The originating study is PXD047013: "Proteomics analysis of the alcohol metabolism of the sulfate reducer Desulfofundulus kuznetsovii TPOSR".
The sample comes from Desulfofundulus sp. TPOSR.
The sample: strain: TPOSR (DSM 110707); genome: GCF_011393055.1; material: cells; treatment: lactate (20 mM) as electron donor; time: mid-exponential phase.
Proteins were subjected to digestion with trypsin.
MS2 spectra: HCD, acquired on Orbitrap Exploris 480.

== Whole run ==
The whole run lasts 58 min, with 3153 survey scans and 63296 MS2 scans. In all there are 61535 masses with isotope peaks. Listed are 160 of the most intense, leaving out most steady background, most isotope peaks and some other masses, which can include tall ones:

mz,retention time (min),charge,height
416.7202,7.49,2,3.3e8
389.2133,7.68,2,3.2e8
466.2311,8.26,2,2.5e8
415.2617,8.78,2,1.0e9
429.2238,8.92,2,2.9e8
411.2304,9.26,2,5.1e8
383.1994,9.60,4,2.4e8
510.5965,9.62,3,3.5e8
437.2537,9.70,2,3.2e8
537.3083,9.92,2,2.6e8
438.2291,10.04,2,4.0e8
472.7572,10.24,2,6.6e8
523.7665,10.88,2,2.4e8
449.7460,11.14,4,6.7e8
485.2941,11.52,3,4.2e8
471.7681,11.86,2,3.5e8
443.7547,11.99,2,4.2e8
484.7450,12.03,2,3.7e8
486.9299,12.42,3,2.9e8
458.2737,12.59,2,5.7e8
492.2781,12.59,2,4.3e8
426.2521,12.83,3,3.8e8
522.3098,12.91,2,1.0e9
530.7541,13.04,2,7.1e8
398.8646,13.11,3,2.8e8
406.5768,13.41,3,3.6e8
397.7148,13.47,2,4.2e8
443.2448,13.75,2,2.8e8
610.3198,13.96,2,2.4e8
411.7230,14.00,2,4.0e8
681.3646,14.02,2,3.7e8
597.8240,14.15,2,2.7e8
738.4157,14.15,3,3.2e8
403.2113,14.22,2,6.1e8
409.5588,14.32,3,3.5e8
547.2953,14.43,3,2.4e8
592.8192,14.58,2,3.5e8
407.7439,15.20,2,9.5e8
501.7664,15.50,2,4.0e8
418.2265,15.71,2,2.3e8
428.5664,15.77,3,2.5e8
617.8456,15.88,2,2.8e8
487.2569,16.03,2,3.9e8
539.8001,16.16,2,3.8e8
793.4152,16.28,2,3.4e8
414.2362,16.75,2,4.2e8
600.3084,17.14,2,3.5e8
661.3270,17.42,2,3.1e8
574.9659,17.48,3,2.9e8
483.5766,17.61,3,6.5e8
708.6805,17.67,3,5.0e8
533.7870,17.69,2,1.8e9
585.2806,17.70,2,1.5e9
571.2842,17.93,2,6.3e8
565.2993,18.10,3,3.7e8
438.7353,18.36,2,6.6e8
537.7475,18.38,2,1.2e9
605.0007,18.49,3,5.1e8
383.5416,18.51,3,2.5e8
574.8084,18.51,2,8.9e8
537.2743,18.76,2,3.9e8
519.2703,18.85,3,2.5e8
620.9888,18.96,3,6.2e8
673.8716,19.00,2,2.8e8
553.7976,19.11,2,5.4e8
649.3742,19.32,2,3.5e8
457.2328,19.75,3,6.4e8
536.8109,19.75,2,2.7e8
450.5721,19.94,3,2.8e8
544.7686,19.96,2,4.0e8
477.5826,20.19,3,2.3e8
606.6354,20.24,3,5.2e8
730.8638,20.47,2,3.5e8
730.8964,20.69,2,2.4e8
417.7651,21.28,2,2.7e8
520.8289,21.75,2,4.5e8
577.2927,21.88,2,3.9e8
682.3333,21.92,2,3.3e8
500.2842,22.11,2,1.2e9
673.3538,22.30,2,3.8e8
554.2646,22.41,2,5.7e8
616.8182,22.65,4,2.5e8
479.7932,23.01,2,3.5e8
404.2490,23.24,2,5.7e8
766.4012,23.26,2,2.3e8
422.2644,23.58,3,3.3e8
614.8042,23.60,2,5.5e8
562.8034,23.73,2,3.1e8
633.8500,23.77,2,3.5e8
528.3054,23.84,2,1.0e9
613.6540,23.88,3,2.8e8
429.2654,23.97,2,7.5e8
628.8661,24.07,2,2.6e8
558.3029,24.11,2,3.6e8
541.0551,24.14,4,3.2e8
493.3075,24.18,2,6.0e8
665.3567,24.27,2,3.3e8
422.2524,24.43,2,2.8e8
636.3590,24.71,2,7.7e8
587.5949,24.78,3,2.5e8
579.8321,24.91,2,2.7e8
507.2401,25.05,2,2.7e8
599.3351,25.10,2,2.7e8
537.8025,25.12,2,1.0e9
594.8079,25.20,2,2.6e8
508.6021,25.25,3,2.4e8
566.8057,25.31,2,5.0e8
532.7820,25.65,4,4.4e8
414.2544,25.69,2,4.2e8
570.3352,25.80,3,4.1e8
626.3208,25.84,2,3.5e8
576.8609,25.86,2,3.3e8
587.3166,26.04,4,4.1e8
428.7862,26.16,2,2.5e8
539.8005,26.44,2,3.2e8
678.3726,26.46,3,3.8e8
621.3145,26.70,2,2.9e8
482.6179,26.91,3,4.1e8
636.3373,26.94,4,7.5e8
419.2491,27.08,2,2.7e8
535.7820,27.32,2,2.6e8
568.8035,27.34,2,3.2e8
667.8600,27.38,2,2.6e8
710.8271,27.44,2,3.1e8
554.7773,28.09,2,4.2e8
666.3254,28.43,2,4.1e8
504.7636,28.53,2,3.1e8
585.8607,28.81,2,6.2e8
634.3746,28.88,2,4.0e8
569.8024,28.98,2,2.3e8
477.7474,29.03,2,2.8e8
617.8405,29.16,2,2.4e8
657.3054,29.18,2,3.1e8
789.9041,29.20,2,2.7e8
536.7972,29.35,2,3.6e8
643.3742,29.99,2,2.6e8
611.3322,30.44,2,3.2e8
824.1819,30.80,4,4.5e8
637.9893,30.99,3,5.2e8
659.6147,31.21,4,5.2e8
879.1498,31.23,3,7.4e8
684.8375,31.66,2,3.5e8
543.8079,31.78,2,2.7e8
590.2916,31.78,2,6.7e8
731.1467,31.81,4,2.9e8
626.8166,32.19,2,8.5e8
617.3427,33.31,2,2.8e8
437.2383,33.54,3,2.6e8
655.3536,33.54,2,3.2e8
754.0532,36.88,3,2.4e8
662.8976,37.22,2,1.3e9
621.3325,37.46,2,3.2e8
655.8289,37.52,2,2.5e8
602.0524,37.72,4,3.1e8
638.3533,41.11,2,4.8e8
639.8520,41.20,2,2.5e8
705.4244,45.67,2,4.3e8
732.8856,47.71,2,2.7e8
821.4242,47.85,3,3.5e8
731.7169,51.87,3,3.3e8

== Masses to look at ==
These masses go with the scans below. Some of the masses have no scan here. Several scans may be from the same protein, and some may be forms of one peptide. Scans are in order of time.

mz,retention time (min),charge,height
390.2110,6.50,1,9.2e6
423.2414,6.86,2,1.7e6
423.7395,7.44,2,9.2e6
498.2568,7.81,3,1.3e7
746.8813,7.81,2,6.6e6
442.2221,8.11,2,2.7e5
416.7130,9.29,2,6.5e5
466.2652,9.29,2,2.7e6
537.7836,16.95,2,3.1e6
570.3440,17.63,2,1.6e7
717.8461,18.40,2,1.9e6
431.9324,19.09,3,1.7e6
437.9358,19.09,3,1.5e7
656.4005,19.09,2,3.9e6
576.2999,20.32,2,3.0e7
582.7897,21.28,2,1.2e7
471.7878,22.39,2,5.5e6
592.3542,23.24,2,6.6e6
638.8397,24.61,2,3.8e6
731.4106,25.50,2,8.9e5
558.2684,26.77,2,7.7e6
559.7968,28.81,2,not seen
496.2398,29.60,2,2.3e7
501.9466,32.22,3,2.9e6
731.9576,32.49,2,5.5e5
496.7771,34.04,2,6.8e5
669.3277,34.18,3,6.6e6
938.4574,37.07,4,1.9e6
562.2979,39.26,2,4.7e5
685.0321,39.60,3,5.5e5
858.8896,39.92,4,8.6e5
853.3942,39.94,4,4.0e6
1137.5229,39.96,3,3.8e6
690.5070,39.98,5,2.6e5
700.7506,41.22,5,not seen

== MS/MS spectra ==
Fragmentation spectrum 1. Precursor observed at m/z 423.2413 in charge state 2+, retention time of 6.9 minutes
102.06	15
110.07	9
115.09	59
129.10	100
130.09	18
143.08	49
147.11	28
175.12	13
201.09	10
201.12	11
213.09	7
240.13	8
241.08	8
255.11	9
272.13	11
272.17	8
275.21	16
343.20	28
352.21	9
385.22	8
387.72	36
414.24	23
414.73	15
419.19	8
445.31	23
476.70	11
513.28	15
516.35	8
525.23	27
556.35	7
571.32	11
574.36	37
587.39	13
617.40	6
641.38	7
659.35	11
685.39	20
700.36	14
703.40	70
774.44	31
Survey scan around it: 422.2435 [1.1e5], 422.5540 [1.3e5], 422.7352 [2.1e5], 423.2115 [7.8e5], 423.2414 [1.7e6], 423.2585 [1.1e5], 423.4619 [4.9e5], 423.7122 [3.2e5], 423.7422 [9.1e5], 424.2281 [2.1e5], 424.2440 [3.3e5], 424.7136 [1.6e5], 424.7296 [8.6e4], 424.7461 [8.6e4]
Interpretation: AAEEGLKK 99%
Protein: Outer membrane efflux protein (SAMN02745219_02158, A0A1M6HZX0, Desulfofundulus thermosubterraneus)
Marked peaks:
Imm-E: 102.06
a2: 115.09
y1-H2O: 129.10
y1-NH3: 130.09
b2: 143.08
y1: 147.11
int. AE: 201.09
y2: 275.21
y6-H2O++: 343.20
y6++: 352.21
y7++: 387.72
p-H2O++: 414.24
p-NH3++: 414.73
y4: 445.31
y5-H2O: 556.35
y5: 574.36
y6-H2O: 685.39
y6: 703.40
y7: 774.44

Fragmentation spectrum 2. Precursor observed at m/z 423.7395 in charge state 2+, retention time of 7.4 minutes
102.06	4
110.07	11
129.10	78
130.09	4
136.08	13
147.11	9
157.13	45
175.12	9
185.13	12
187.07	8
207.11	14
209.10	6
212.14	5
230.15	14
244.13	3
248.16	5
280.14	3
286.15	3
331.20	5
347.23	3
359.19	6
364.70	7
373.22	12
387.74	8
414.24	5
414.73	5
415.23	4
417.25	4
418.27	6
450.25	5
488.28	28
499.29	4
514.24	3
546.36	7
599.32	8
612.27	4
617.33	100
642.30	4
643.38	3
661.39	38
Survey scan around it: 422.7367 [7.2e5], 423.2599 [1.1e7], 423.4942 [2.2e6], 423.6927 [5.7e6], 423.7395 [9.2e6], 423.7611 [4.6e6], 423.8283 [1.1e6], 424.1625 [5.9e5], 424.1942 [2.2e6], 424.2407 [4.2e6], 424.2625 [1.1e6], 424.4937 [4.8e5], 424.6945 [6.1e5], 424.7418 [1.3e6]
Interpretation: TKEALER 99%
Protein: uroporphyrinogen-III C-methyltransferase (SAMN02745219_03068, A0A1M6L736, Desulfofundulus thermosubterraneus)
Marked peaks:
Imm-E: 102.06
int. AL-CO: 157.13
y1: 175.12
int. AL: 185.13
b2-H2O: 212.14
b2: 230.15
a3: 331.20
b3: 359.19
y6-NH3++: 364.70
y6++: 373.22
p-H2O++: 414.73
p-NH3++: 415.23
y3: 417.25
y4: 488.28
y5-H2O: 599.32
y5: 617.33

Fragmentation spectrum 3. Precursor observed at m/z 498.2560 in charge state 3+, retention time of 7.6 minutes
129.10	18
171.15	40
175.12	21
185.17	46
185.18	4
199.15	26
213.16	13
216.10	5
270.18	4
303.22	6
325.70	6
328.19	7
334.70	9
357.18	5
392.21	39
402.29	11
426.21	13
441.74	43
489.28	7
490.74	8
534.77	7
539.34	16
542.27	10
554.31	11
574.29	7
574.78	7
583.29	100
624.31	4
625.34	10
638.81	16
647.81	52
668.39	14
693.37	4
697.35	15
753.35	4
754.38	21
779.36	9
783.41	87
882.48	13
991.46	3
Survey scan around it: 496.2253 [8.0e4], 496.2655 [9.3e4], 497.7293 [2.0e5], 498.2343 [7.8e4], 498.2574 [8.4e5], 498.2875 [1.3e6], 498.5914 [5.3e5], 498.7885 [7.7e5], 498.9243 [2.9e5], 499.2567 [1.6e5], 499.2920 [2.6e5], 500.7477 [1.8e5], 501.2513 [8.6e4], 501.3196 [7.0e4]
Interpretation: VVEPAPSRDHTER 99%
Protein: 3-phosphoshikimate 1-carboxyvinyltransferase (aroA, A0A1M6HH97, Desulfofundulus thermosubterraneus)
Marked peaks:
a2: 171.15
y1: 175.12
b2: 199.15
b3: 328.19
y8-NH3++: 490.74
y9++: 534.77
y4: 542.27
y10-H2O++: 574.29
y10-NH3++: 574.78
y10++: 583.29
int. PAPSRD: 624.31
y11-H2O++: 638.81
y11++: 647.81
y12++: 697.35
Another precursor seems to contribute: LVDEHVKR, 2+, precursor 498.29. Ions: b2 213.16, y2 303.22, y3 402.29, y4 539.34, y5 668.39, y6 783.41, y7 882.48

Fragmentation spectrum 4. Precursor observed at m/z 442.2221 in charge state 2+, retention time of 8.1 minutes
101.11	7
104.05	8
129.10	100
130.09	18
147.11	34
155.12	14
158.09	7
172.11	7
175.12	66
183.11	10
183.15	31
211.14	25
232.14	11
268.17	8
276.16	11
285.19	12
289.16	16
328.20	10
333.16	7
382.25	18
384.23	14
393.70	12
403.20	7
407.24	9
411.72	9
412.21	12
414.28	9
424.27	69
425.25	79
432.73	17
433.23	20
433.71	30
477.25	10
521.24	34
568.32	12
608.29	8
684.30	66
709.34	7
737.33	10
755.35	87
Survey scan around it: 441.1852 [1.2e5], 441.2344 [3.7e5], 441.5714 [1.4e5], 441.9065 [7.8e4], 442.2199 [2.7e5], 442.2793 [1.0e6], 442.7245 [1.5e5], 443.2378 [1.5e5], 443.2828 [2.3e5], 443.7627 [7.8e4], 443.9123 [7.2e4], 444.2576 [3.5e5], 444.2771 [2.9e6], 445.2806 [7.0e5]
Interpretation: KAYGGMEK 99%
Protein: Putrescine aminotransferase (SAMN02745219_02967, A0A1M6KTR8, Desulfofundulus thermosubterraneus)
Marked peaks:
a1: 101.11
Imm-M: 104.05
y1-H2O: 129.10
y1-NH3: 130.09
y1: 147.11
b2-NH3: 183.11
y2: 276.16
b4-NH3: 403.20
p-H2O++: 433.23
p-NH3++: 433.71
b5: 477.25
y5: 521.24
b6: 608.29
y6: 684.30
b7: 737.33
y7: 755.35

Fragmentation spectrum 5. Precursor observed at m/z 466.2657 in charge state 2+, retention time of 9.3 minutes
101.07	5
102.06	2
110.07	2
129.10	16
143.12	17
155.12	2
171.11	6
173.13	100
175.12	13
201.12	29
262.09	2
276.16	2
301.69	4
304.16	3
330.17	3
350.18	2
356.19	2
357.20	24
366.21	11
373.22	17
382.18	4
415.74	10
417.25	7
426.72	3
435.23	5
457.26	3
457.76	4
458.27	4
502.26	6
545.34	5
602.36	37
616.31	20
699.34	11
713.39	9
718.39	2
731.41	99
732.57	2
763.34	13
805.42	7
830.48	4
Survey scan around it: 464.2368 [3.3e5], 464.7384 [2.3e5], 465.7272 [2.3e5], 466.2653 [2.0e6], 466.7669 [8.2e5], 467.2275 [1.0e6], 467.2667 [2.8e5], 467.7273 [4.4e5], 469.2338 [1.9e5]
Interpretation: TVEGKLER 99%
Protein: tRNA threonylcarbamoyladenosine biosynthesis protein TsaB (SAMN02745219_02652, A0A1M6JM51, Desulfofundulus thermosubterraneus)
Marked peaks:
Imm-E: 102.06
a2: 173.13
y1: 175.12
b2: 201.12
y5++: 301.69
y2: 304.16
b3: 330.17
y6-H2O++: 357.20
y6++: 366.21
y7++: 415.74
y3: 417.25
p-H2O++: 457.26
y4: 545.34
y5: 602.36
y6-H2O: 713.39
y6: 731.41
y7: 830.48
Another precursor seems to contribute: GLM[+15.9949]NEPTR, 2+, precursor 467.23. Ions: b2 171.11, y3 373.22, y4 502.26, y5 616.31, y6 763.34

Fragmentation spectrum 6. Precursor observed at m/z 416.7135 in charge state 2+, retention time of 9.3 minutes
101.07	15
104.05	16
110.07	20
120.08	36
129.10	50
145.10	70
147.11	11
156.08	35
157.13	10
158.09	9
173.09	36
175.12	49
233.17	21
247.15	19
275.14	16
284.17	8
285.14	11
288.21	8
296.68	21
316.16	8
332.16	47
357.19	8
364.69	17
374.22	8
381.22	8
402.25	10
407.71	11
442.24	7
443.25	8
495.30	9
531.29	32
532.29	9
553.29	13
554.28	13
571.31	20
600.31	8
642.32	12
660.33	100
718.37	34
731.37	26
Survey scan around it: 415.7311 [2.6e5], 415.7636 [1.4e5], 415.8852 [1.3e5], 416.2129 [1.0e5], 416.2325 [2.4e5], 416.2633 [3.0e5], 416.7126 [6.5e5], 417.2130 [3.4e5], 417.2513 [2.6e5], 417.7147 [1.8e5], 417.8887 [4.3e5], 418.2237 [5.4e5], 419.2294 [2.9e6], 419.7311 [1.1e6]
Interpretation: TAEENLR 99%
Protein: Outer membrane efflux protein (SAMN02745219_02158, A0A1M6HZX0, Desulfofundulus thermosubterraneus)
Marked peaks:
a2: 145.10
y1-NH3: 158.09
b2: 173.09
y1: 175.12
y2: 288.21
y3: 402.25
p-H2O++: 407.71
y4: 531.29
y5-H2O: 642.32
y5: 660.33
y6: 731.37

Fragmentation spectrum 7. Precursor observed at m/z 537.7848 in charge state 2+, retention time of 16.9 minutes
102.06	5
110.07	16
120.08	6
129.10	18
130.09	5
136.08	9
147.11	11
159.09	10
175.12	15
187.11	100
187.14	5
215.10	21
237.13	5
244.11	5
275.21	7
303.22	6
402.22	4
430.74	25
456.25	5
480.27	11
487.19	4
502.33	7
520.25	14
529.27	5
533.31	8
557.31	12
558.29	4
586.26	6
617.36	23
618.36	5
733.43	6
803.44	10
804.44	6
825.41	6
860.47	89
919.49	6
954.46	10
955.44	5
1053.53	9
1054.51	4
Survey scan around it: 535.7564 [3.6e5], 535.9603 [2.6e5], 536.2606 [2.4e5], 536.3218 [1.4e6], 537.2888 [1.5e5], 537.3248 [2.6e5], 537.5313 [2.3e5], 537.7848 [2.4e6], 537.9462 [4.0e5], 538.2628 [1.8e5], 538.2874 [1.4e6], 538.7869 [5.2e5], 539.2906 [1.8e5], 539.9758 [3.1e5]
Interpretation: DVGWDQVKK 99%
Protein: Nucleotidyl transferase AbiEii toxin, Type IV TA system (SAMN02745219_00773, A0A1M6CVT8, Desulfofundulus thermosubterraneus)
Marked peaks:
y1-H2O: 129.10
y1-NH3: 130.09
y1: 147.11
Imm-W: 159.09
a2: 187.11
b2: 215.10
y2: 275.21
y6++: 402.22
y7++: 430.74
y8++: 480.27
int. GWDQ: 487.19
p-NH3++: 529.27
y5: 617.36
y6: 803.44
y7: 860.47
Another precursor seems to contribute: ERGITINTAHVEYETEKR, 4+, precursor 537.28. Ions: y1 175.12, y2 303.22, y4 533.31, b5 557.31, y6 825.41, y7 954.46, y8 1053.53

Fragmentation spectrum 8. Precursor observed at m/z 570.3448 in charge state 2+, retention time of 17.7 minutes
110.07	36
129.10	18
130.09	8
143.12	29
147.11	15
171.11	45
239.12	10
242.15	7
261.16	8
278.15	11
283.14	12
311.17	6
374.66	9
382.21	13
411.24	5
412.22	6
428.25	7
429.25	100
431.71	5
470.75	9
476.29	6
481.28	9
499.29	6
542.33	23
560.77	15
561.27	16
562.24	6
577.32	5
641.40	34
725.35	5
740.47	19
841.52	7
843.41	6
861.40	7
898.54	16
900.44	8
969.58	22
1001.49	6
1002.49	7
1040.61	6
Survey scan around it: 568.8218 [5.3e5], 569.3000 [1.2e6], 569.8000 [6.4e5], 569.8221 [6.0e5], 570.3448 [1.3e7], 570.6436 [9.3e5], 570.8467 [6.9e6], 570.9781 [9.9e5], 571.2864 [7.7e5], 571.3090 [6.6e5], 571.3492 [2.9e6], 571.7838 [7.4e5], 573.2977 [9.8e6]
Interpretation: VAAGTVVIPANK 99%
Protein: Phosphomethylpyrimidine synthase (thiC, A0A1M6JLY2, Desulfofundulus thermosubterraneus)
Marked peaks:
y1-H2O: 129.10
y1-NH3: 130.09
a2: 143.12
y1: 147.11
b2: 171.11
b3: 242.15
y2: 261.16
int. PAN: 283.14
b5-H2O: 382.21
y4-H2O: 411.24
y4-NH3: 412.22
y4: 429.25
y10-H2O++: 476.29
b6-H2O: 481.28
b6: 499.29
y5: 542.33
y6: 641.40
y7: 740.47
y8: 841.52
y9: 898.54
y10: 969.58
y11: 1040.61

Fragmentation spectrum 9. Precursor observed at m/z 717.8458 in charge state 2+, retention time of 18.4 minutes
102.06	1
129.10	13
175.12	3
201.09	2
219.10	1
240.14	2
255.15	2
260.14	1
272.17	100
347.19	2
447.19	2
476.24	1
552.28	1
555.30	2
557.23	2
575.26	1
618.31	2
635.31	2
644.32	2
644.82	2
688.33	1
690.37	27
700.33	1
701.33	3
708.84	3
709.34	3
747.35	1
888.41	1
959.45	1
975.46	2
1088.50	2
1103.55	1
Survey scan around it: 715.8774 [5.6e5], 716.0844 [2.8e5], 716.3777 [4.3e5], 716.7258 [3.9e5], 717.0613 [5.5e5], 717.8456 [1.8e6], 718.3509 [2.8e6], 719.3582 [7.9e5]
Interpretation: EAMKDIEAAEKAE 99%
Protein: IS607 family transposase (GFC01_02185, A0A6N7IMF1, Desulfofundulus thermobenzoicus)
Marked peaks:
a1: 102.06
b2: 201.09
y2: 219.10
y3: 347.19
y4: 476.24
y10++: 552.28
b5-H2O: 557.23
b5: 575.26
y6: 618.31
b12-H2O++: 635.31
b12++: 644.32
b12++ M+1: 644.82
b6: 688.33
p-H2O++: 708.84
p-NH3++: 709.34
y7: 747.35
b8: 888.41
b9: 959.45
y9: 975.46
b10: 1088.50
y10: 1103.55

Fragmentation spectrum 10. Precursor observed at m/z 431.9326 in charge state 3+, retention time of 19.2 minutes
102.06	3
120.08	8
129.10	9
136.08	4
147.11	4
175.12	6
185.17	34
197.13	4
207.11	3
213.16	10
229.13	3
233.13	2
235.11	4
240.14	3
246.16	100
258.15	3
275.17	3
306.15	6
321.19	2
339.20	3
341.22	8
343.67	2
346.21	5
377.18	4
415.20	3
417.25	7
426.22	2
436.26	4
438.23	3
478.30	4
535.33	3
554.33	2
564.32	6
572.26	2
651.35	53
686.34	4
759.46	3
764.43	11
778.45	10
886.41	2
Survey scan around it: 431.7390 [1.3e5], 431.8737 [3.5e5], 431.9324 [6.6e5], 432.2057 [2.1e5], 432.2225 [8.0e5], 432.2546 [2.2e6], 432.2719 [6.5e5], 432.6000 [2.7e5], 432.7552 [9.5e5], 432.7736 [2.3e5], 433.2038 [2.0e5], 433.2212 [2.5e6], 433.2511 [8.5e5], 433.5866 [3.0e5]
Interpretation: no confident match

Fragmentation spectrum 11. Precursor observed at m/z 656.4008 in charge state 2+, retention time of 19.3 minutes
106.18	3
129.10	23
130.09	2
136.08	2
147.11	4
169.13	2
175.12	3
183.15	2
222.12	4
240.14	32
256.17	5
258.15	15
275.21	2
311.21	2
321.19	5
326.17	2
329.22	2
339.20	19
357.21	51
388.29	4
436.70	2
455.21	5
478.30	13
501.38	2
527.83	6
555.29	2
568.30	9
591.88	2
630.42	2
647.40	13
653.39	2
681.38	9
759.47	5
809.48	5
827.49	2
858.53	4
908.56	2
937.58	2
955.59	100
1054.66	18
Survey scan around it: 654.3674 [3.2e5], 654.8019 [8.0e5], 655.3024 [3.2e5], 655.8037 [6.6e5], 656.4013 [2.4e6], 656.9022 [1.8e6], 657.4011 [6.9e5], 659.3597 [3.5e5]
Interpretation: EKVPVEEILKK 99%
Protein: Phosphomethylpyrimidine synthase (thiC, A0A1M6JLY2, Desulfofundulus thermosubterraneus)
Marked peaks:
y1-H2O: 129.10
y1-NH3: 130.09
y1: 147.11
b2-H2O: 240.14
b2: 258.15
y2: 275.21
int. PVE: 326.17
a3: 329.22
b3-H2O: 339.20
b3: 357.21
y3: 388.29
int. PVEE: 455.21
y8++: 478.30
y4: 501.38
y9++: 527.83
int. PVEEI: 568.30
y10++: 591.88
y5: 630.42
p-H2O++: 647.40
int. PVEEIL: 681.38
y6: 759.47
y7: 858.53
y8-H2O: 937.58
y8: 955.59
y9: 1054.66

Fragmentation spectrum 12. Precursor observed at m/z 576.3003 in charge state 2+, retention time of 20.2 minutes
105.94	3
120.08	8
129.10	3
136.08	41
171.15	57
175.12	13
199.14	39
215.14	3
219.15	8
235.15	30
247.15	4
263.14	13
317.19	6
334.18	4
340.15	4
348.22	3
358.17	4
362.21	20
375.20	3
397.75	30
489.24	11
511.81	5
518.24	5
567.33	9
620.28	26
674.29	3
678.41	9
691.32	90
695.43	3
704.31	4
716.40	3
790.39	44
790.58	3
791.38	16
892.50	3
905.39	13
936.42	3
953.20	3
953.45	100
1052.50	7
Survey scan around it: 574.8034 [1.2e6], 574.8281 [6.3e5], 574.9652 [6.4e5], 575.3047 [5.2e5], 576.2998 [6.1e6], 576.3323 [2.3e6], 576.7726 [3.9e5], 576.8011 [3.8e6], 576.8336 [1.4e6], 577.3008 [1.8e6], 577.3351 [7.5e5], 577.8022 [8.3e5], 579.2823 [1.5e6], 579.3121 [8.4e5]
Interpretation: VVYVAMNAER 99%
Protein: Large subunit ribosomal protein L7A (SAMN02745219_03276, A0A1M6LZF7, Desulfofundulus thermosubterraneus)
Marked peaks:
Imm-Y: 136.08
a2: 171.15
y1: 175.12
b2: 199.14
int. VY-CO: 235.15
int. VY: 263.14
int. YVA: 334.18
b3: 362.21
y3: 375.20
y4: 489.24
y5: 620.28
y6-NH3: 674.29
y6: 691.32
y7: 790.39
y8-NH3: 936.42
y8: 953.45

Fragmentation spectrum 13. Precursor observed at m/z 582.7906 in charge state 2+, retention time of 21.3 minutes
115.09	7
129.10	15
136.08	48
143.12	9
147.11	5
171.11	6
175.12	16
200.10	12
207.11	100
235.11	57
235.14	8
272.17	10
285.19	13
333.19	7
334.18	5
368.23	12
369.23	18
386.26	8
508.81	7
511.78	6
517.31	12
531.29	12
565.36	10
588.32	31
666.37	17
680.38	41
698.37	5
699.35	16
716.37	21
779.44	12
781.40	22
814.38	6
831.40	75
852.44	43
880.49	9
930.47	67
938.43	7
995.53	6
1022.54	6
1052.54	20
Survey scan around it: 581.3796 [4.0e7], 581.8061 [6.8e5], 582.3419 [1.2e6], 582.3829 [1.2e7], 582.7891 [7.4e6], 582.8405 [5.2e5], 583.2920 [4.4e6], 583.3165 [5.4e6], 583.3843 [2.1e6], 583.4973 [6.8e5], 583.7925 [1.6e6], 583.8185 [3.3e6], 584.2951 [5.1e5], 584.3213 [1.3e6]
Interpretation: AYVDQGPTWK 99%
Protein: Large ribosomal subunit protein uL22 (rplV, A0A1M6G8B6, Desulfofundulus thermosubterraneus)
Marked peaks:
y1-H2O: 129.10
Imm-Y: 136.08
y1: 147.11
a2: 207.11
b2: 235.11
y2: 333.19
b3: 334.18
y4: 531.29
y5: 588.32
y6-H2O: 698.37
y6-NH3: 699.35
y6: 716.37
b8-H2O: 814.38
y7: 831.40
y8: 930.47

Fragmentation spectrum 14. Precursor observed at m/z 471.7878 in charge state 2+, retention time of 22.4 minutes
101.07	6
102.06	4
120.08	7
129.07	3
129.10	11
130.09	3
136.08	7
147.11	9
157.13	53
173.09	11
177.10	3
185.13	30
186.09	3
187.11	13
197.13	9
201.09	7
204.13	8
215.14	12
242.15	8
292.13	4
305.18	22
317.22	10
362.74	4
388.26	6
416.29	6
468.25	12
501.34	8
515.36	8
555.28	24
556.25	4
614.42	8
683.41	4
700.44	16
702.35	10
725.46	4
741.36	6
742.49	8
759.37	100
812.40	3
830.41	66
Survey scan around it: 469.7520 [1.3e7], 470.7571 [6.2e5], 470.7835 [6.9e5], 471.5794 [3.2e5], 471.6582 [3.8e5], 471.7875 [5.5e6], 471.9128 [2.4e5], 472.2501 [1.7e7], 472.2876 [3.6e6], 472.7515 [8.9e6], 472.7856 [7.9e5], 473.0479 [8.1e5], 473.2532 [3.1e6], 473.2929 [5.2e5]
Interpretation: AEQIIAGLK 90%
Protein: uroporphyrinogen-III C-methyltransferase (SAMN02745219_03068, A0A1M6L736, Desulfofundulus thermosubterraneus)
Marked peaks:
Imm-Q: 101.07
Imm-E: 102.06
y1-H2O: 129.10
y1-NH3: 130.09
y1: 147.11
a2: 173.09
b2: 201.09
y3: 317.22
y4: 388.26
y5: 501.34
y6: 614.42
y7-NH3: 725.46
y7: 742.49

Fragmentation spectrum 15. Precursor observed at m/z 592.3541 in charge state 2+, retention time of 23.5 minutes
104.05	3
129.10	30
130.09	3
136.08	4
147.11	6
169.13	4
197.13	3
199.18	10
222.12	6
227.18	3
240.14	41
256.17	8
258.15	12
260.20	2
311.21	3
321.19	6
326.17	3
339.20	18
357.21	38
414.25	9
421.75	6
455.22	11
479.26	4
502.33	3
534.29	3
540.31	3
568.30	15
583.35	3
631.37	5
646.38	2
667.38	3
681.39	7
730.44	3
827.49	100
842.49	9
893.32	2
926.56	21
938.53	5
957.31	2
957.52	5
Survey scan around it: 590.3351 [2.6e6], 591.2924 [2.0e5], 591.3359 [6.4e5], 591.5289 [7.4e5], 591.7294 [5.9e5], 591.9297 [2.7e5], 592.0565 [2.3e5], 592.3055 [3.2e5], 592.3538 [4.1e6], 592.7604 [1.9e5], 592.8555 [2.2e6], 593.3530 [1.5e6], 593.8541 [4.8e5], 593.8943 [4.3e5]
Compared with scan 11, this peptide measures about 128.09 Da lighter. Recurring here: that scan's b2, b3 and y1. Shifted by that mass: that scan's y3 to 260.20 (y2 here), y5 to 502.33 (y4 here), y6 to 631.37 (y5 here), y7 to 730.44 (y6 here), y8 to 827.49 (y7 here).
Interpretation: EKVPVEEILK 99%
Protein: Phosphomethylpyrimidine synthase (thiC, A0A1M6JLY2, Desulfofundulus thermosubterraneus)
Marked peaks:
y1-H2O: 129.10
y1-NH3: 130.09
y1: 147.11
int. VP-CO: 169.13
int. VP: 197.13
int. IL-CO: 199.18
int. IL: 227.18
b2-H2O: 240.14
b2: 258.15
y2: 260.20
int. PVE: 326.17
b3-H2O: 339.20
b3: 357.21
y7++: 414.25
int. PVEE: 455.22
y4: 502.33
int. PVEEI: 568.30
p-H2O++: 583.35
y5: 631.37
int. PVEEIL: 681.39
y6: 730.44
y7: 827.49
y8: 926.56

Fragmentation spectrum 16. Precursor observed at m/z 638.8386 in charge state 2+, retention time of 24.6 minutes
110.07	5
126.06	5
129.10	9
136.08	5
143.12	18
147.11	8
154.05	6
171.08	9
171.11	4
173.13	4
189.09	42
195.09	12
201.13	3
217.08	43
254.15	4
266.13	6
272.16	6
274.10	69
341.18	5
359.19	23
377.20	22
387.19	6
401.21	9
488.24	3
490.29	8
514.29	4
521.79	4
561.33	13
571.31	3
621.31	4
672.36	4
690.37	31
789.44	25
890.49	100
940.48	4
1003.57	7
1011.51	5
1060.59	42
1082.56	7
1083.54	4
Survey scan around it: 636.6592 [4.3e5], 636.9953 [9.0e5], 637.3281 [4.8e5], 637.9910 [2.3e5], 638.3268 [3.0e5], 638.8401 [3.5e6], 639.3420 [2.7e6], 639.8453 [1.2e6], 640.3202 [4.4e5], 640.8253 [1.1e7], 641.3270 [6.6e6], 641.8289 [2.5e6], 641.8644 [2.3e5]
Interpretation: SEGITVEAITEK 99%
Protein: Glutaryl-CoA dehydrogenase (Non-decarboxylating) (SAMN02745219_00003, A0A1M6A4N6, Desulfofundulus thermosubterraneus)
Marked peaks:
y1-H2O: 129.10
int. GI-CO: 143.12
y1: 147.11
int. GI: 171.11
int. TV-CO: 173.13
a2: 189.09
int. TV: 201.13
b2: 217.08
int. GIT-H2O: 254.15
int. GIT: 272.16
b3: 274.10
y3-H2O: 359.19
y3: 377.20
b4: 387.19
int. EGIT: 401.21
b5: 488.24
y4: 490.29
y10-H2O++: 521.79
y5: 561.33
y6-H2O: 672.36
y6: 690.37
y7: 789.44
y8: 890.49
y9: 1003.57
y10: 1060.59

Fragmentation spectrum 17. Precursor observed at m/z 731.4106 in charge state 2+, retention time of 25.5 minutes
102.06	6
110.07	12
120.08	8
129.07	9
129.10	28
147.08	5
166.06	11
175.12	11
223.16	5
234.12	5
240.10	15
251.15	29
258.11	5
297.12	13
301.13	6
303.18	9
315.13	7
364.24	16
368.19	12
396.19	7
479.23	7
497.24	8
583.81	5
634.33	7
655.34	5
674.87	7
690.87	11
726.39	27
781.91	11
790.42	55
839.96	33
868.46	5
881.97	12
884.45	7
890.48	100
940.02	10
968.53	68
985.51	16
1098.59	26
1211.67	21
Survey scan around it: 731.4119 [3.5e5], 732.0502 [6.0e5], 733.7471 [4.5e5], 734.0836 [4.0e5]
Interpretation: IHIITFTSSSTVR 99%
Protein: uroporphyrinogen-III C-methyltransferase (SAMN02745219_03068, A0A1M6L736, Desulfofundulus thermosubterraneus)
Marked peaks:
Imm-H: 110.07
Imm-F: 120.08
y1: 175.12
a2: 223.16
b2: 251.15
b3: 364.24
y12++: 674.87
y8: 884.45
y9: 985.51
y10: 1098.59
y11: 1211.67

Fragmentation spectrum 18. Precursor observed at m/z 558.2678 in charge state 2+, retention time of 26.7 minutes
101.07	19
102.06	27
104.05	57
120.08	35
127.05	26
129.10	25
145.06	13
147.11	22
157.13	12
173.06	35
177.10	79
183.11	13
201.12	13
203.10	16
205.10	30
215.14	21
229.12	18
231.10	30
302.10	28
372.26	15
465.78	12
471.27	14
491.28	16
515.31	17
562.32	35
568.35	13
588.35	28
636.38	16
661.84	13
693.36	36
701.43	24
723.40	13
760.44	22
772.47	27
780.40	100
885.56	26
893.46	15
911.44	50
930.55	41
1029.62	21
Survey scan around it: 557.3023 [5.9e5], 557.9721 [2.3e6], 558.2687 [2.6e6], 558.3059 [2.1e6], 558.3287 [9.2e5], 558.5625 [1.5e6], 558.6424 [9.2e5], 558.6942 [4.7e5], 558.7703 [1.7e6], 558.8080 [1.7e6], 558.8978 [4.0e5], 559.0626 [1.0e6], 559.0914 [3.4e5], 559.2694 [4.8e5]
Interpretation: GFMSMATSGVK 99%
Protein: Putrescine aminotransferase (SAMN02745219_02967, A0A1M6KTR8, Desulfofundulus thermosubterraneus)
Marked peaks:
Imm-M: 104.05
Imm-F: 120.08
int. SG-H2O: 127.05
y1-H2O: 129.10
int. SG: 145.06
y1: 147.11
a2: 177.10
b2: 205.10
y5: 491.28
y6: 562.32
y7: 693.36
y8: 780.40
y9: 911.44

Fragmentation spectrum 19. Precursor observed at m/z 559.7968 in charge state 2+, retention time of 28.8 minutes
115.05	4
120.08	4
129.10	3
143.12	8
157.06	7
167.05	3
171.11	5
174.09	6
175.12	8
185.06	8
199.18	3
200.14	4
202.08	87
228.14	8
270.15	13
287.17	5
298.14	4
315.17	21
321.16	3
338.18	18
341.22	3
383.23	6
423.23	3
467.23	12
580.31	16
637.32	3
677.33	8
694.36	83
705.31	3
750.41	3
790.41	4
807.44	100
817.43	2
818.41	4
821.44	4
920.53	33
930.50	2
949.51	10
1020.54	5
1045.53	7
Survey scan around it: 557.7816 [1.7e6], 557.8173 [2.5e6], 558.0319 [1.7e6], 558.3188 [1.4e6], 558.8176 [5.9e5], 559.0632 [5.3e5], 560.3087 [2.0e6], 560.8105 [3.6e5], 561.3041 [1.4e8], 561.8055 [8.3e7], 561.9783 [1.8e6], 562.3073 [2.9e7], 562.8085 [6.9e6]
Interpretation: unidentified

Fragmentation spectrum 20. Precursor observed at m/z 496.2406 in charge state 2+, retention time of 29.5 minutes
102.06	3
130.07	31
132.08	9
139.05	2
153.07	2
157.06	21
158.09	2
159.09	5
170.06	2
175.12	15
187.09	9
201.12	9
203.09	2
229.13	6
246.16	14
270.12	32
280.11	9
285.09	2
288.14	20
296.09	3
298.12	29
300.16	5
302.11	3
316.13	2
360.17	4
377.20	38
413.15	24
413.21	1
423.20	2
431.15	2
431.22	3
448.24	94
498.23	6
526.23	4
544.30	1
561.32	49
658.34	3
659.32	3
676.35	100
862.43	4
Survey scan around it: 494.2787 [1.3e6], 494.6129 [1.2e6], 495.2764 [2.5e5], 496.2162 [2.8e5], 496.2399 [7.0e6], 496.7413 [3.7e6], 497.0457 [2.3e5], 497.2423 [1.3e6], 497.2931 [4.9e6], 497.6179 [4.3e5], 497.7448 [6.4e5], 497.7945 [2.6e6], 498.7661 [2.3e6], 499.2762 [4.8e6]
Interpretation: EWDLAMAR 99%
Protein: Phosphomethylpyrimidine synthase (thiC, A0A1M6JLY2, Desulfofundulus thermosubterraneus)
Marked peaks:
a1: 102.06
y1-NH3: 158.09
Imm-W: 159.09
y1: 175.12
int. AM: 203.09
y2-NH3: 229.13
y2: 246.16
a2: 288.14
b2-H2O: 298.12
int. DLA: 300.16
int. WD: 302.11
b2: 316.13
y3-NH3: 360.17
y3: 377.20
b3-H2O: 413.15
y7-NH3++: 423.20
y4: 448.24
b4-H2O: 526.23
y5-NH3: 544.30
y5: 561.32
y6-H2O: 658.34
y6-NH3: 659.32
y6: 676.35
y7: 862.43

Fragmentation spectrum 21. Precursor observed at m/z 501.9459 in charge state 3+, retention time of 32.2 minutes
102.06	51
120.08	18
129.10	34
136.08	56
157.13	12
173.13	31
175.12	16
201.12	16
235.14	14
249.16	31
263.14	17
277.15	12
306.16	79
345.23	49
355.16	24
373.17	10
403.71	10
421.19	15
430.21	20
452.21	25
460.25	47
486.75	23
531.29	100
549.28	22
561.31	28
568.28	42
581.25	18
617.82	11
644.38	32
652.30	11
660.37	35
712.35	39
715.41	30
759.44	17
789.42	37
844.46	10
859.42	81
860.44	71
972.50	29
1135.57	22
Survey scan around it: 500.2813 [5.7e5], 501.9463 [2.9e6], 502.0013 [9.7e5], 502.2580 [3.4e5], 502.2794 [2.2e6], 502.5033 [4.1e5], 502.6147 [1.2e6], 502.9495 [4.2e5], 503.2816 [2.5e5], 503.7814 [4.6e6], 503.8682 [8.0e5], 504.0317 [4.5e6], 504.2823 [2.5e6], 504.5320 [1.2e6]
Interpretation: KFGVEVEALADGLR 99%
Protein: 3-phosphoshikimate 1-carboxyvinyltransferase (aroA, A0A1M6HH97, Desulfofundulus thermosubterraneus)
Marked peaks:
Imm-E: 102.06
Imm-F: 120.08
y1: 175.12
y3: 345.23
y4: 460.25
y5: 531.29
b5: 561.31
y6: 644.38
b6: 660.37
y7: 715.41
b7: 789.42
y8: 844.46
Another precursor seems to contribute: EKDPEATVYIFYKDMR, 4+, precursor 502.00. Ions: y2 306.16, b3 373.17, y3 421.19, y4 549.28, y5 712.35, y6 859.42, y7 972.50, y8 1135.57

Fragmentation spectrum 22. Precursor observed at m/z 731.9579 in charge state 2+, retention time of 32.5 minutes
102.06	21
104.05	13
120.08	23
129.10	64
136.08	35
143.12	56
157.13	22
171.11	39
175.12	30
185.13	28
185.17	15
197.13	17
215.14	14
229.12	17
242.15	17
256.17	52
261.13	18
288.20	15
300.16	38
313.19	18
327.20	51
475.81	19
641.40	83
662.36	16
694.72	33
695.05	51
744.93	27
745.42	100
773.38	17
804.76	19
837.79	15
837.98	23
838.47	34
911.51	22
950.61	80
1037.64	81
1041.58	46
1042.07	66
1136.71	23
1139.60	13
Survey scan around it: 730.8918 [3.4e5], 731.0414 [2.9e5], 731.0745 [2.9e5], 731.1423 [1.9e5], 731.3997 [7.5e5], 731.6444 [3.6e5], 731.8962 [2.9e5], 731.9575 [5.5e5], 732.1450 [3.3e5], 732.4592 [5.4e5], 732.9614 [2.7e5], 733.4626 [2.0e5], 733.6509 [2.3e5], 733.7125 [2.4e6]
Interpretation: AIAAVSPVIPANVLK 90%
Protein: Prolyl oligopeptidase family serine peptidase (GFC01_08735, A0A6N7IQR1, Desulfofundulus thermobenzoicus)
Marked peaks:
y1-H2O: 129.10
a2: 157.13
b2: 185.13
int. AAV: 242.15
b3: 256.17
b4: 327.20
y9++: 475.81
y6: 641.40
y9: 950.61
y10: 1037.64
y11: 1136.71

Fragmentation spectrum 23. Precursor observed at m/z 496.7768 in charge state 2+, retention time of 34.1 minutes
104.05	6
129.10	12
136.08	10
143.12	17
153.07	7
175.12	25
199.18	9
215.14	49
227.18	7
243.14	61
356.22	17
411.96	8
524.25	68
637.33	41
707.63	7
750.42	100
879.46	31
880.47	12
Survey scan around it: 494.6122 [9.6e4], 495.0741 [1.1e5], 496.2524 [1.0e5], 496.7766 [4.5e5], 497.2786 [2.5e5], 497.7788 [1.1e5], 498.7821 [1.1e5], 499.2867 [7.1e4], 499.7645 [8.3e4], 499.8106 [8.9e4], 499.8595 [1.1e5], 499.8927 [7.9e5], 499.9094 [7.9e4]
Interpretation: LELLSFDR 99%
Protein: Putrescine aminotransferase (SAMN02745219_02967, A0A1M6KTR8, Desulfofundulus thermosubterraneus)
Marked peaks:
y1: 175.12
int. LL-CO: 199.18
a2: 215.14
int. LL: 227.18
b2: 243.14
b3: 356.22
y4: 524.25
y5: 637.33
y6: 750.42
y7: 879.46

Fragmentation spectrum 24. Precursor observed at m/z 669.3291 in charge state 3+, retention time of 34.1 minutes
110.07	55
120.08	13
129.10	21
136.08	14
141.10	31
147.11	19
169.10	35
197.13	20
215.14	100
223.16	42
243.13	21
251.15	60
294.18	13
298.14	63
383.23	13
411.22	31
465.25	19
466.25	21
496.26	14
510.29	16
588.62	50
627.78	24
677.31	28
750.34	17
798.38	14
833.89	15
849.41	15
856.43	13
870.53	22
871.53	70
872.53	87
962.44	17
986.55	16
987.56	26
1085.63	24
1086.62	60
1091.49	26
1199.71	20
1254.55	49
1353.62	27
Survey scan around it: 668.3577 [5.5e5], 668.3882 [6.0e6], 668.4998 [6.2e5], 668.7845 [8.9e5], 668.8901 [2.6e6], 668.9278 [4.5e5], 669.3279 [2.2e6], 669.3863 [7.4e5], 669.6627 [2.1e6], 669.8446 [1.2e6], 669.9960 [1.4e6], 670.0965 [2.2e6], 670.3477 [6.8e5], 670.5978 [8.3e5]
Interpretation: EIPAEIVYEDDHVMAFK 75%
Marked peaks:
Imm-H: 110.07
Imm-F: 120.08
y1-H2O: 129.10
Imm-Y: 136.08
y1: 147.11
a2: 215.14
b2: 243.13
y2: 294.18
int. PAE: 298.14
a4: 383.23
b4: 411.22
y4: 496.26
int. PAEIV: 510.29
y15+++: 588.62
y10++: 627.78
y11++: 677.31
y13++: 798.38
y14++: 833.89
y8: 962.44
y9: 1091.49
y10: 1254.55
y11: 1353.62

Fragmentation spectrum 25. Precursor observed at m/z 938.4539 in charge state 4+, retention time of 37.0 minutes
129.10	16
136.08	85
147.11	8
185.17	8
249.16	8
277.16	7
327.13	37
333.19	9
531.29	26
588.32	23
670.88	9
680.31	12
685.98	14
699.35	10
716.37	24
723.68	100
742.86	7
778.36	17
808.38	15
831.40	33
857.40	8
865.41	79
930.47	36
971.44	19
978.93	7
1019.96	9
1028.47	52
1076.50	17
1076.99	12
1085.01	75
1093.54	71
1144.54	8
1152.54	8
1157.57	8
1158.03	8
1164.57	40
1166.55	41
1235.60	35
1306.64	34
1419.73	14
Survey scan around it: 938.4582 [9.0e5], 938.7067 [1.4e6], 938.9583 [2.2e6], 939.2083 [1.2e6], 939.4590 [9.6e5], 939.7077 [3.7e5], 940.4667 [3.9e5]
Relative to scan 13, this peptide measures about 2586.22 Da heavier. Recurring here: scan 13's y1, y2, y4, y5, y6, y7 and y8.
Interpretation: VIKSAAANAEHNYDMNPDNLYIAAAYVDQGPTWK 99%
Protein: Large ribosomal subunit protein uL22 (rplV, A0A1M6G8B6, Desulfofundulus thermosubterraneus)
Marked peaks:
y1-H2O: 129.10
Imm-Y: 136.08
y1: 147.11
a2: 185.17
int. LY-CO: 249.16
int. LY: 277.16
int. NPD: 327.13
y2: 333.19
y4: 531.29
y5: 588.32
b19+++: 685.98
y6-NH3: 699.35
y6: 716.37
b20+++: 723.68
b14++: 742.86
b15++: 808.38
y7: 831.40
b16++: 865.41
y8: 930.47
b18++: 971.44
b19-NH3++: 1019.96
b19++: 1028.47
y9-NH3: 1076.50
b20++: 1085.01
y9: 1093.54
b21-NH3++: 1158.03
y10: 1164.57
b21++: 1166.55
y11: 1235.60
y12: 1306.64
y13: 1419.73

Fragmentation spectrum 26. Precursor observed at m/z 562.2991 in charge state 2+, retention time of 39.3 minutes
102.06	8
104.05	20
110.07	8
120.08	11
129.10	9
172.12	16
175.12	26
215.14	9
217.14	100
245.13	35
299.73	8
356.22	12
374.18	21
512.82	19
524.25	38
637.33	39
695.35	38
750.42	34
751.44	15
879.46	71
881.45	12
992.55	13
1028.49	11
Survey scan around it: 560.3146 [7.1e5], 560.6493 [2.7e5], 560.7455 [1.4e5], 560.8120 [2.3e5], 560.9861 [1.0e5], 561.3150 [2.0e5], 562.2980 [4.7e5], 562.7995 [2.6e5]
Relative to scan 23, the neutral mass is about 131.04 Da heavier. The peaks in common include scan 23's y1, y4, y5, y6 and y7. Shifted by that mass: that scan's b2 to 374.18 (b3 here).
Interpretation: MLELLSFDR 99%
Protein: Putrescine aminotransferase (SAMN02745219_02967, A0A1M6KTR8, Desulfofundulus thermosubterraneus)
Marked peaks:
Imm-E: 102.06
Imm-M: 104.05
Imm-F: 120.08
y1: 175.12
a2: 217.14
b2: 245.13
int. LEL: 356.22
b3: 374.18
y4: 524.25
y5: 637.33
y6: 750.42
y7: 879.46
y8: 992.55

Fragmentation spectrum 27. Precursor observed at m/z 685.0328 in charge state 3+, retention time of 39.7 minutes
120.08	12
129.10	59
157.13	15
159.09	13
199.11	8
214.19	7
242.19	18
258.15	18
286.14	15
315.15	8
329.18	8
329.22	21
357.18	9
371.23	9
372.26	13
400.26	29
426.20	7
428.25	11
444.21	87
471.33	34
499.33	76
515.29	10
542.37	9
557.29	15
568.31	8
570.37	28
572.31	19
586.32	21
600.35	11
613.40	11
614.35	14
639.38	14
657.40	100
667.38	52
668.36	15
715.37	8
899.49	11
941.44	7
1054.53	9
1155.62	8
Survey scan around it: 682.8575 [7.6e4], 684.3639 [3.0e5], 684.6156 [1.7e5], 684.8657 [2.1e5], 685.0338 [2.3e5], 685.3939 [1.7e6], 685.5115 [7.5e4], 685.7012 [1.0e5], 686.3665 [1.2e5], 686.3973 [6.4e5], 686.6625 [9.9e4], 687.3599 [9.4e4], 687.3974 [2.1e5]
Interpretation: ALDWEAQINLAIDPEKAR 60%
Protein: Phosphomethylpyrimidine synthase (thiC, A0A1M6JLY2, Desulfofundulus thermosubterraneus), if the peptide is right
Marked peaks:
a2: 157.13
Imm-W: 159.09
y5: 600.35
y6: 715.37
y8: 899.49

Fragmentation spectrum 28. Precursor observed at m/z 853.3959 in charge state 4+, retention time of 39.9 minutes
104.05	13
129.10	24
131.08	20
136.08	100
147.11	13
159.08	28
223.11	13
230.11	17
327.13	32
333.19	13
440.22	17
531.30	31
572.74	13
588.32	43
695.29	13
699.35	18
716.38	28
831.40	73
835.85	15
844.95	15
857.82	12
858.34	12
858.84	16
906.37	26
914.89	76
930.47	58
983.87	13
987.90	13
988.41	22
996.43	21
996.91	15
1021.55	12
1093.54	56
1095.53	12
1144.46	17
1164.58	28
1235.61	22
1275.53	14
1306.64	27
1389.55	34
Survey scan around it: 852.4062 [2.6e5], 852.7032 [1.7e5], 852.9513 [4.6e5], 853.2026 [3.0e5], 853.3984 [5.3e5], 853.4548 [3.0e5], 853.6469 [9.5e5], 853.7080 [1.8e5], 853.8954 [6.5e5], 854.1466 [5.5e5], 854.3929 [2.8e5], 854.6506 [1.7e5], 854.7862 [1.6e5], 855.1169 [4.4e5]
Against scan 25, the neutral mass is about 340.23 Da lighter. Recurring here: scan 25's y5, y6, y7, y8, y9, y10, y11 and y12. Moved by the same mass, divided by the ion's charge: scan 25's b14++ to 572.74 (b11++ here), b16++ to 695.29 (b13++ here), b19++ to 858.34 (b16++ here), b20++ to 914.89 (b17++ here), b21++ to 996.43 (b18++ here).
Interpretation: SAAANAEHNYDMNPDNLYIAAAYVDQGPTWK 99%
Protein: Large ribosomal subunit protein uL22 (rplV, A0A1M6G8B6, Desulfofundulus thermosubterraneus)
Marked peaks:
Imm-M: 104.05
y1-H2O: 129.10
a2: 131.08
Imm-Y: 136.08
y1: 147.11
b2: 159.08
b3: 230.11
int. NPD: 327.13
y2: 333.19
int. PDNL: 440.22
y4: 531.30
b11++: 572.74
y5: 588.32
b13++: 695.29
y6-NH3: 699.35
y6: 716.38
y7: 831.40
b16++: 858.34
b16++ M+1: 858.84
b17-NH3++: 906.37
b17++: 914.89
y8: 930.47
b18-NH3++: 987.90
b18-NH3++ M+1: 988.41
b18++: 996.43
y9: 1093.54
b11: 1144.46
y10: 1164.58
y11: 1235.61
b12: 1275.53
y12: 1306.64
b13: 1389.55

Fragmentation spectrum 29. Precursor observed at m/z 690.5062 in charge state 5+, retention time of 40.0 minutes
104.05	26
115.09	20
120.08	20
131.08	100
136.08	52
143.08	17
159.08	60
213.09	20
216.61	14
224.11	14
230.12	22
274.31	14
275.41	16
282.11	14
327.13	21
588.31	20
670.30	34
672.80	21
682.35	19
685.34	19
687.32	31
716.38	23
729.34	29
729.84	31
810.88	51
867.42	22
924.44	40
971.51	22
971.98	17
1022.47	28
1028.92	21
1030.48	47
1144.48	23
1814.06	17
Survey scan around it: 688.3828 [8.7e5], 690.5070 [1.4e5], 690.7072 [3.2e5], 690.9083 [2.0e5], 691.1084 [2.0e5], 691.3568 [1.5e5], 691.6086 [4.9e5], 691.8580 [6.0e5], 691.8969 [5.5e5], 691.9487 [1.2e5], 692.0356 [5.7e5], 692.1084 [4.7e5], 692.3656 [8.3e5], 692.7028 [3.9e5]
Interpretation: SAAANAEHNYDMNPDNLYIAAAYVDQGPTWK plus a calcium ion in place of two protons (+37.947 Da), site not determined 40%
Protein: Large ribosomal subunit protein uL22 (rplV, A0A1M6G8B6, Desulfofundulus thermosubterraneus), if the peptide is right
Marked peaks:
Imm-M: 104.05
int. AA-CO: 115.09
a2: 131.08
Imm-Y: 136.08
int. AA: 143.08
b2: 159.08
int. PD: 213.09
b3: 230.12
int. NPD: 327.13
y5: 588.31
y12++: 672.80
y6: 716.38
y13++: 729.34
y13++ M+1: 729.84
y14++: 810.88
y15++: 867.42
y16++: 924.44
y18++: 1030.48
b11: 1144.48

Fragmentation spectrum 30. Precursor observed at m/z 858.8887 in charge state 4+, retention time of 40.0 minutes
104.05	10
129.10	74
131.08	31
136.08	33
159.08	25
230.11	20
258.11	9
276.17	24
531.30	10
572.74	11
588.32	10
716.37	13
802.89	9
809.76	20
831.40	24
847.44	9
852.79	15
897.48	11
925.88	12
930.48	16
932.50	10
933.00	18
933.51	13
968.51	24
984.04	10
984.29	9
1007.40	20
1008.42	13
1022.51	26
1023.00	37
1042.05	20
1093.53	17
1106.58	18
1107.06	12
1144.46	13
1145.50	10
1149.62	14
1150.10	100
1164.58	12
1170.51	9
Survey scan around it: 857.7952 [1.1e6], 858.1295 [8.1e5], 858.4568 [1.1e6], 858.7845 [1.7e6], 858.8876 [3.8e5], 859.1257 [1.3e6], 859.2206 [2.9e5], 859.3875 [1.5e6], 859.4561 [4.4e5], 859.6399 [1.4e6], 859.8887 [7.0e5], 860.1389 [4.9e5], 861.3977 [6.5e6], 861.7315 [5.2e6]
Interpretation: SAAANAEHNYDMNPDNLYIAAAYVDQGPTWK + a sodium ion in place of a proton (+21.982 Da) (site open) 40%
Protein: Large ribosomal subunit protein uL22 (rplV, A0A1M6G8B6, Desulfofundulus thermosubterraneus), if the peptide is right
Marked peaks:
Imm-M: 104.05
y1-H2O: 129.10
a2: 131.08
Imm-Y: 136.08
b2: 159.08
b3: 230.11
y4: 531.30
b11++: 572.74
y5: 588.32
y6: 716.37
y7: 831.40
b17++: 925.88
y8: 930.48
b18++: 1007.40
y18++: 1022.51
y18++ M+1: 1023.00
y9: 1093.53
b11: 1144.46
y10: 1164.58
b22++: 1170.51

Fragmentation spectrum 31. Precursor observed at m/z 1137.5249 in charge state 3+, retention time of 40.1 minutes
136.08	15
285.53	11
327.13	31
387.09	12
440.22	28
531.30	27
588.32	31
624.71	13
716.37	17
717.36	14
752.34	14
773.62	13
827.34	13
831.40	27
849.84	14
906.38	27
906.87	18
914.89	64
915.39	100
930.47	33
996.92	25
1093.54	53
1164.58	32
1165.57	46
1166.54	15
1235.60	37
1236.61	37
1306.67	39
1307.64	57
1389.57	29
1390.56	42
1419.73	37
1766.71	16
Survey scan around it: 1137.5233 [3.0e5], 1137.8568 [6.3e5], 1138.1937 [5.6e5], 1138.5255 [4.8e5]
Same neutral mass as scan 28, in a different charge state and at about the same time. The peaks in common include that scan's y5, y6, y7, y8, y9, y10, y11 and y12.
Interpretation: SAAANAEHNYDMNPDNLYIAAAYVDQGPTWK 90%
Protein: Large ribosomal subunit protein uL22 (rplV, A0A1M6G8B6, Desulfofundulus thermosubterraneus)
Marked peaks:
Imm-Y: 136.08
int. NPD: 327.13
int. PDNL: 440.22
y4: 531.30
y5: 588.32
y6: 716.37
b8: 752.34
y7: 831.40
b16-NH3++: 849.84
b17-NH3++: 906.38
b17++: 914.89
b17++ M+1: 915.39
y8: 930.47
y9: 1093.54
y10: 1164.58
y11: 1235.60
y11 M+1: 1236.61
y12: 1306.67
b13: 1389.57
y13: 1419.73

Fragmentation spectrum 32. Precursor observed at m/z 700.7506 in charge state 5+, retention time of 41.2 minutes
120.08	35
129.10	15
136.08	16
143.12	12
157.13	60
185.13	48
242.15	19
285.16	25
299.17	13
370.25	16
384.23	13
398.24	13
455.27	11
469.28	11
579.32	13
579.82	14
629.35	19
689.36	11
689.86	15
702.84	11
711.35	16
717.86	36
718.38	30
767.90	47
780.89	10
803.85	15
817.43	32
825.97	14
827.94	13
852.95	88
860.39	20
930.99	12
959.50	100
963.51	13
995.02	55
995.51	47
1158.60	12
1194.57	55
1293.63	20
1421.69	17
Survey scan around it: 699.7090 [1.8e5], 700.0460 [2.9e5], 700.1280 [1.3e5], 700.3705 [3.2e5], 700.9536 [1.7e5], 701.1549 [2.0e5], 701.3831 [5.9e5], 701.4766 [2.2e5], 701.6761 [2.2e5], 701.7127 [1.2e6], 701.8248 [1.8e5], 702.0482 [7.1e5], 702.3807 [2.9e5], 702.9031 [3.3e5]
Interpretation: AQGISVWDSQGREYLDFLGGYGALNLGHNHPK 60%
Protein: Putrescine aminotransferase (SAMN02745219_02967, A0A1M6KTR8, Desulfofundulus thermosubterraneus), if the peptide is right
Marked peaks:
Imm-F: 120.08
y1-H2O: 129.10
Imm-Y: 136.08
y11++: 579.32
y11++ M+1: 579.82
y6: 689.36
y14++: 717.86
Another precursor seems to contribute: LAGGVAVIQVGAATETEMKEK, 3+, precursor 701.38. Ions: b2 185.13, b3 242.15, b4 299.17, b5 398.24, b6 469.28, y11 1194.57, y12 1293.63, y13 1421.69

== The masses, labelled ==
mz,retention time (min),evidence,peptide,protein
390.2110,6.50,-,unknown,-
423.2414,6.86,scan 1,AAEEGLKK,Outer membrane efflux protein (A0A1M6HZX0)
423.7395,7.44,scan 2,TKEALER,uroporphyrinogen-III C-methyltransferase (A0A1M6L736)
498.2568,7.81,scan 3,VVEPAPSRDHTER,aroA
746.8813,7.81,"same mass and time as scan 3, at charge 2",VVEPAPSRDHTER,aroA
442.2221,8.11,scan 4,KAYGGMEK,Putrescine aminotransferase (A0A1M6KTR8)
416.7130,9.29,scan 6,TAEENLR,Outer membrane efflux protein (A0A1M6HZX0)
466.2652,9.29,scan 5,TVEGKLER,tRNA threonylcarbamoyladenosine biosynthesis protein TsaB (A0A1M6JM51)
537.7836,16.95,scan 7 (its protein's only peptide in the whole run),DVGWDQVKK,"Nucleotidyl transferase AbiEii toxin, Type IV TA system (A0A1M6CVT8) (rests on one peptide)"
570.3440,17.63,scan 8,VAAGTVVIPANK,thiC
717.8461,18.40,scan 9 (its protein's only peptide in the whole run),EAMKDIEAAEKAE,IS607 family transposase (A0A6N7IMF1) (rests on one peptide)
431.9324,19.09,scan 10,unknown,-
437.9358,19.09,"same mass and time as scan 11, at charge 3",EKVPVEEILKK,thiC
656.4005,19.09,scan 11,EKVPVEEILKK,thiC
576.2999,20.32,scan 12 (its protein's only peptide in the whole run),VVYVAMNAER,Large subunit ribosomal protein L7A (A0A1M6LZF7) (rests on one peptide)
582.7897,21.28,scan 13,AYVDQGPTWK,rplV
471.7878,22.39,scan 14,AEQIIAGLK,uroporphyrinogen-III C-methyltransferase (A0A1M6L736)
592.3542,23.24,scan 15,EKVPVEEILK,thiC
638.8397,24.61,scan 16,SEGITVEAITEK,Glutaryl-CoA dehydrogenase (Non-decarboxylating) (A0A1M6A4N6)
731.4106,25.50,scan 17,IHIITFTSSSTVR,uroporphyrinogen-III C-methyltransferase (A0A1M6L736)
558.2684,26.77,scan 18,GFMSMATSGVK,Putrescine aminotransferase (A0A1M6KTR8)
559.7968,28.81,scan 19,unknown,-
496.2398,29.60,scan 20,EWDLAMAR,thiC
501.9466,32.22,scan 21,KFGVEVEALADGLR,aroA
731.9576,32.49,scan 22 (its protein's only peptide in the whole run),AIAAVSPVIPANVLK,Prolyl oligopeptidase family serine peptidase (A0A6N7IQR1) (rests on one peptide)
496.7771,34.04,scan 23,LELLSFDR,Putrescine aminotransferase (A0A1M6KTR8)
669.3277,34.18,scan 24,EIPAEIVYEDDHVMAFK (uncertain),-
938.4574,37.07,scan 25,VIKSAAANAEHNYDMNPDNLYIAAAYVDQGPTWK,rplV
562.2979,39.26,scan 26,MLELLSFDR,Putrescine aminotransferase (A0A1M6KTR8)
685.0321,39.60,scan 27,ALDWEAQINLAIDPEKAR (uncertain),"thiC, if the peptide is right"
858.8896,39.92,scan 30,SAAANAEHNYDMNPDNLYIAAAYVDQGPTWK with a sodium ion in place of a proton (+21.982 Da); the site is not settled (only a guess),"rplV, if the peptide is right"
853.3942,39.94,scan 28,SAAANAEHNYDMNPDNLYIAAAYVDQGPTWK,rplV
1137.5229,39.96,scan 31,SAAANAEHNYDMNPDNLYIAAAYVDQGPTWK,rplV
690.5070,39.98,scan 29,SAAANAEHNYDMNPDNLYIAAAYVDQGPTWK + a calcium ion in place of two protons (+37.947 Da) (site open) (only a guess),"rplV, if the peptide is right"
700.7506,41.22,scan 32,AQGISVWDSQGREYLDFLGGYGALNLGHNHPK (uncertain),"Putrescine aminotransferase (A0A1M6KTR8), if the peptide is right"

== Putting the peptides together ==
- Scans 1 and 6: 2 peptides of Outer membrane efflux protein (SAMN02745219_02158, A0A1M6HZX0, Desulfofundulus thermosubterraneus). These scans cover residues 128-135 and 301-307 of its 378 residues.
- Scans 2, 14 and 17: 3 peptides of uroporphyrinogen-III C-methyltransferase (SAMN02745219_03068, A0A1M6L736, Desulfofundulus thermosubterraneus). These scans cover residues 347-353, 367-375 and 434-446 of its 514 residues.
- Scans 3 and 21: 2 peptides of 3-phosphoshikimate 1-carboxyvinyltransferase (aroA, A0A1M6HH97, Desulfofundulus thermosubterraneus). These scans cover residues 188-200 and 357-370 of its 430 residues.
- Scans 4, 18, 23 and 26: 4 peptides of Putrescine aminotransferase (SAMN02745219_02967, A0A1M6KTR8, Desulfofundulus thermosubterraneus). These scans cover residues 44-52, 298-305 and 452-462 of its 472 residues. Scan 32 may belong here too.
- Scans 8, 11, 15 and 20: 4 peptides of Phosphomethylpyrimidine synthase (thiC, A0A1M6JLY2, Desulfofundulus thermosubterraneus). These scans cover residues 23-45 and 367-374 of its 433 residues. Scan 27 may belong here too.
- Scans 13, 25, 28 and 31: 3 peptides of Large ribosomal subunit protein uL22 (rplV, A0A1M6G8B6, Desulfofundulus thermosubterraneus). These scans cover residues 50-83 of its 111 residues. Scans 29 and 30 may belong here too.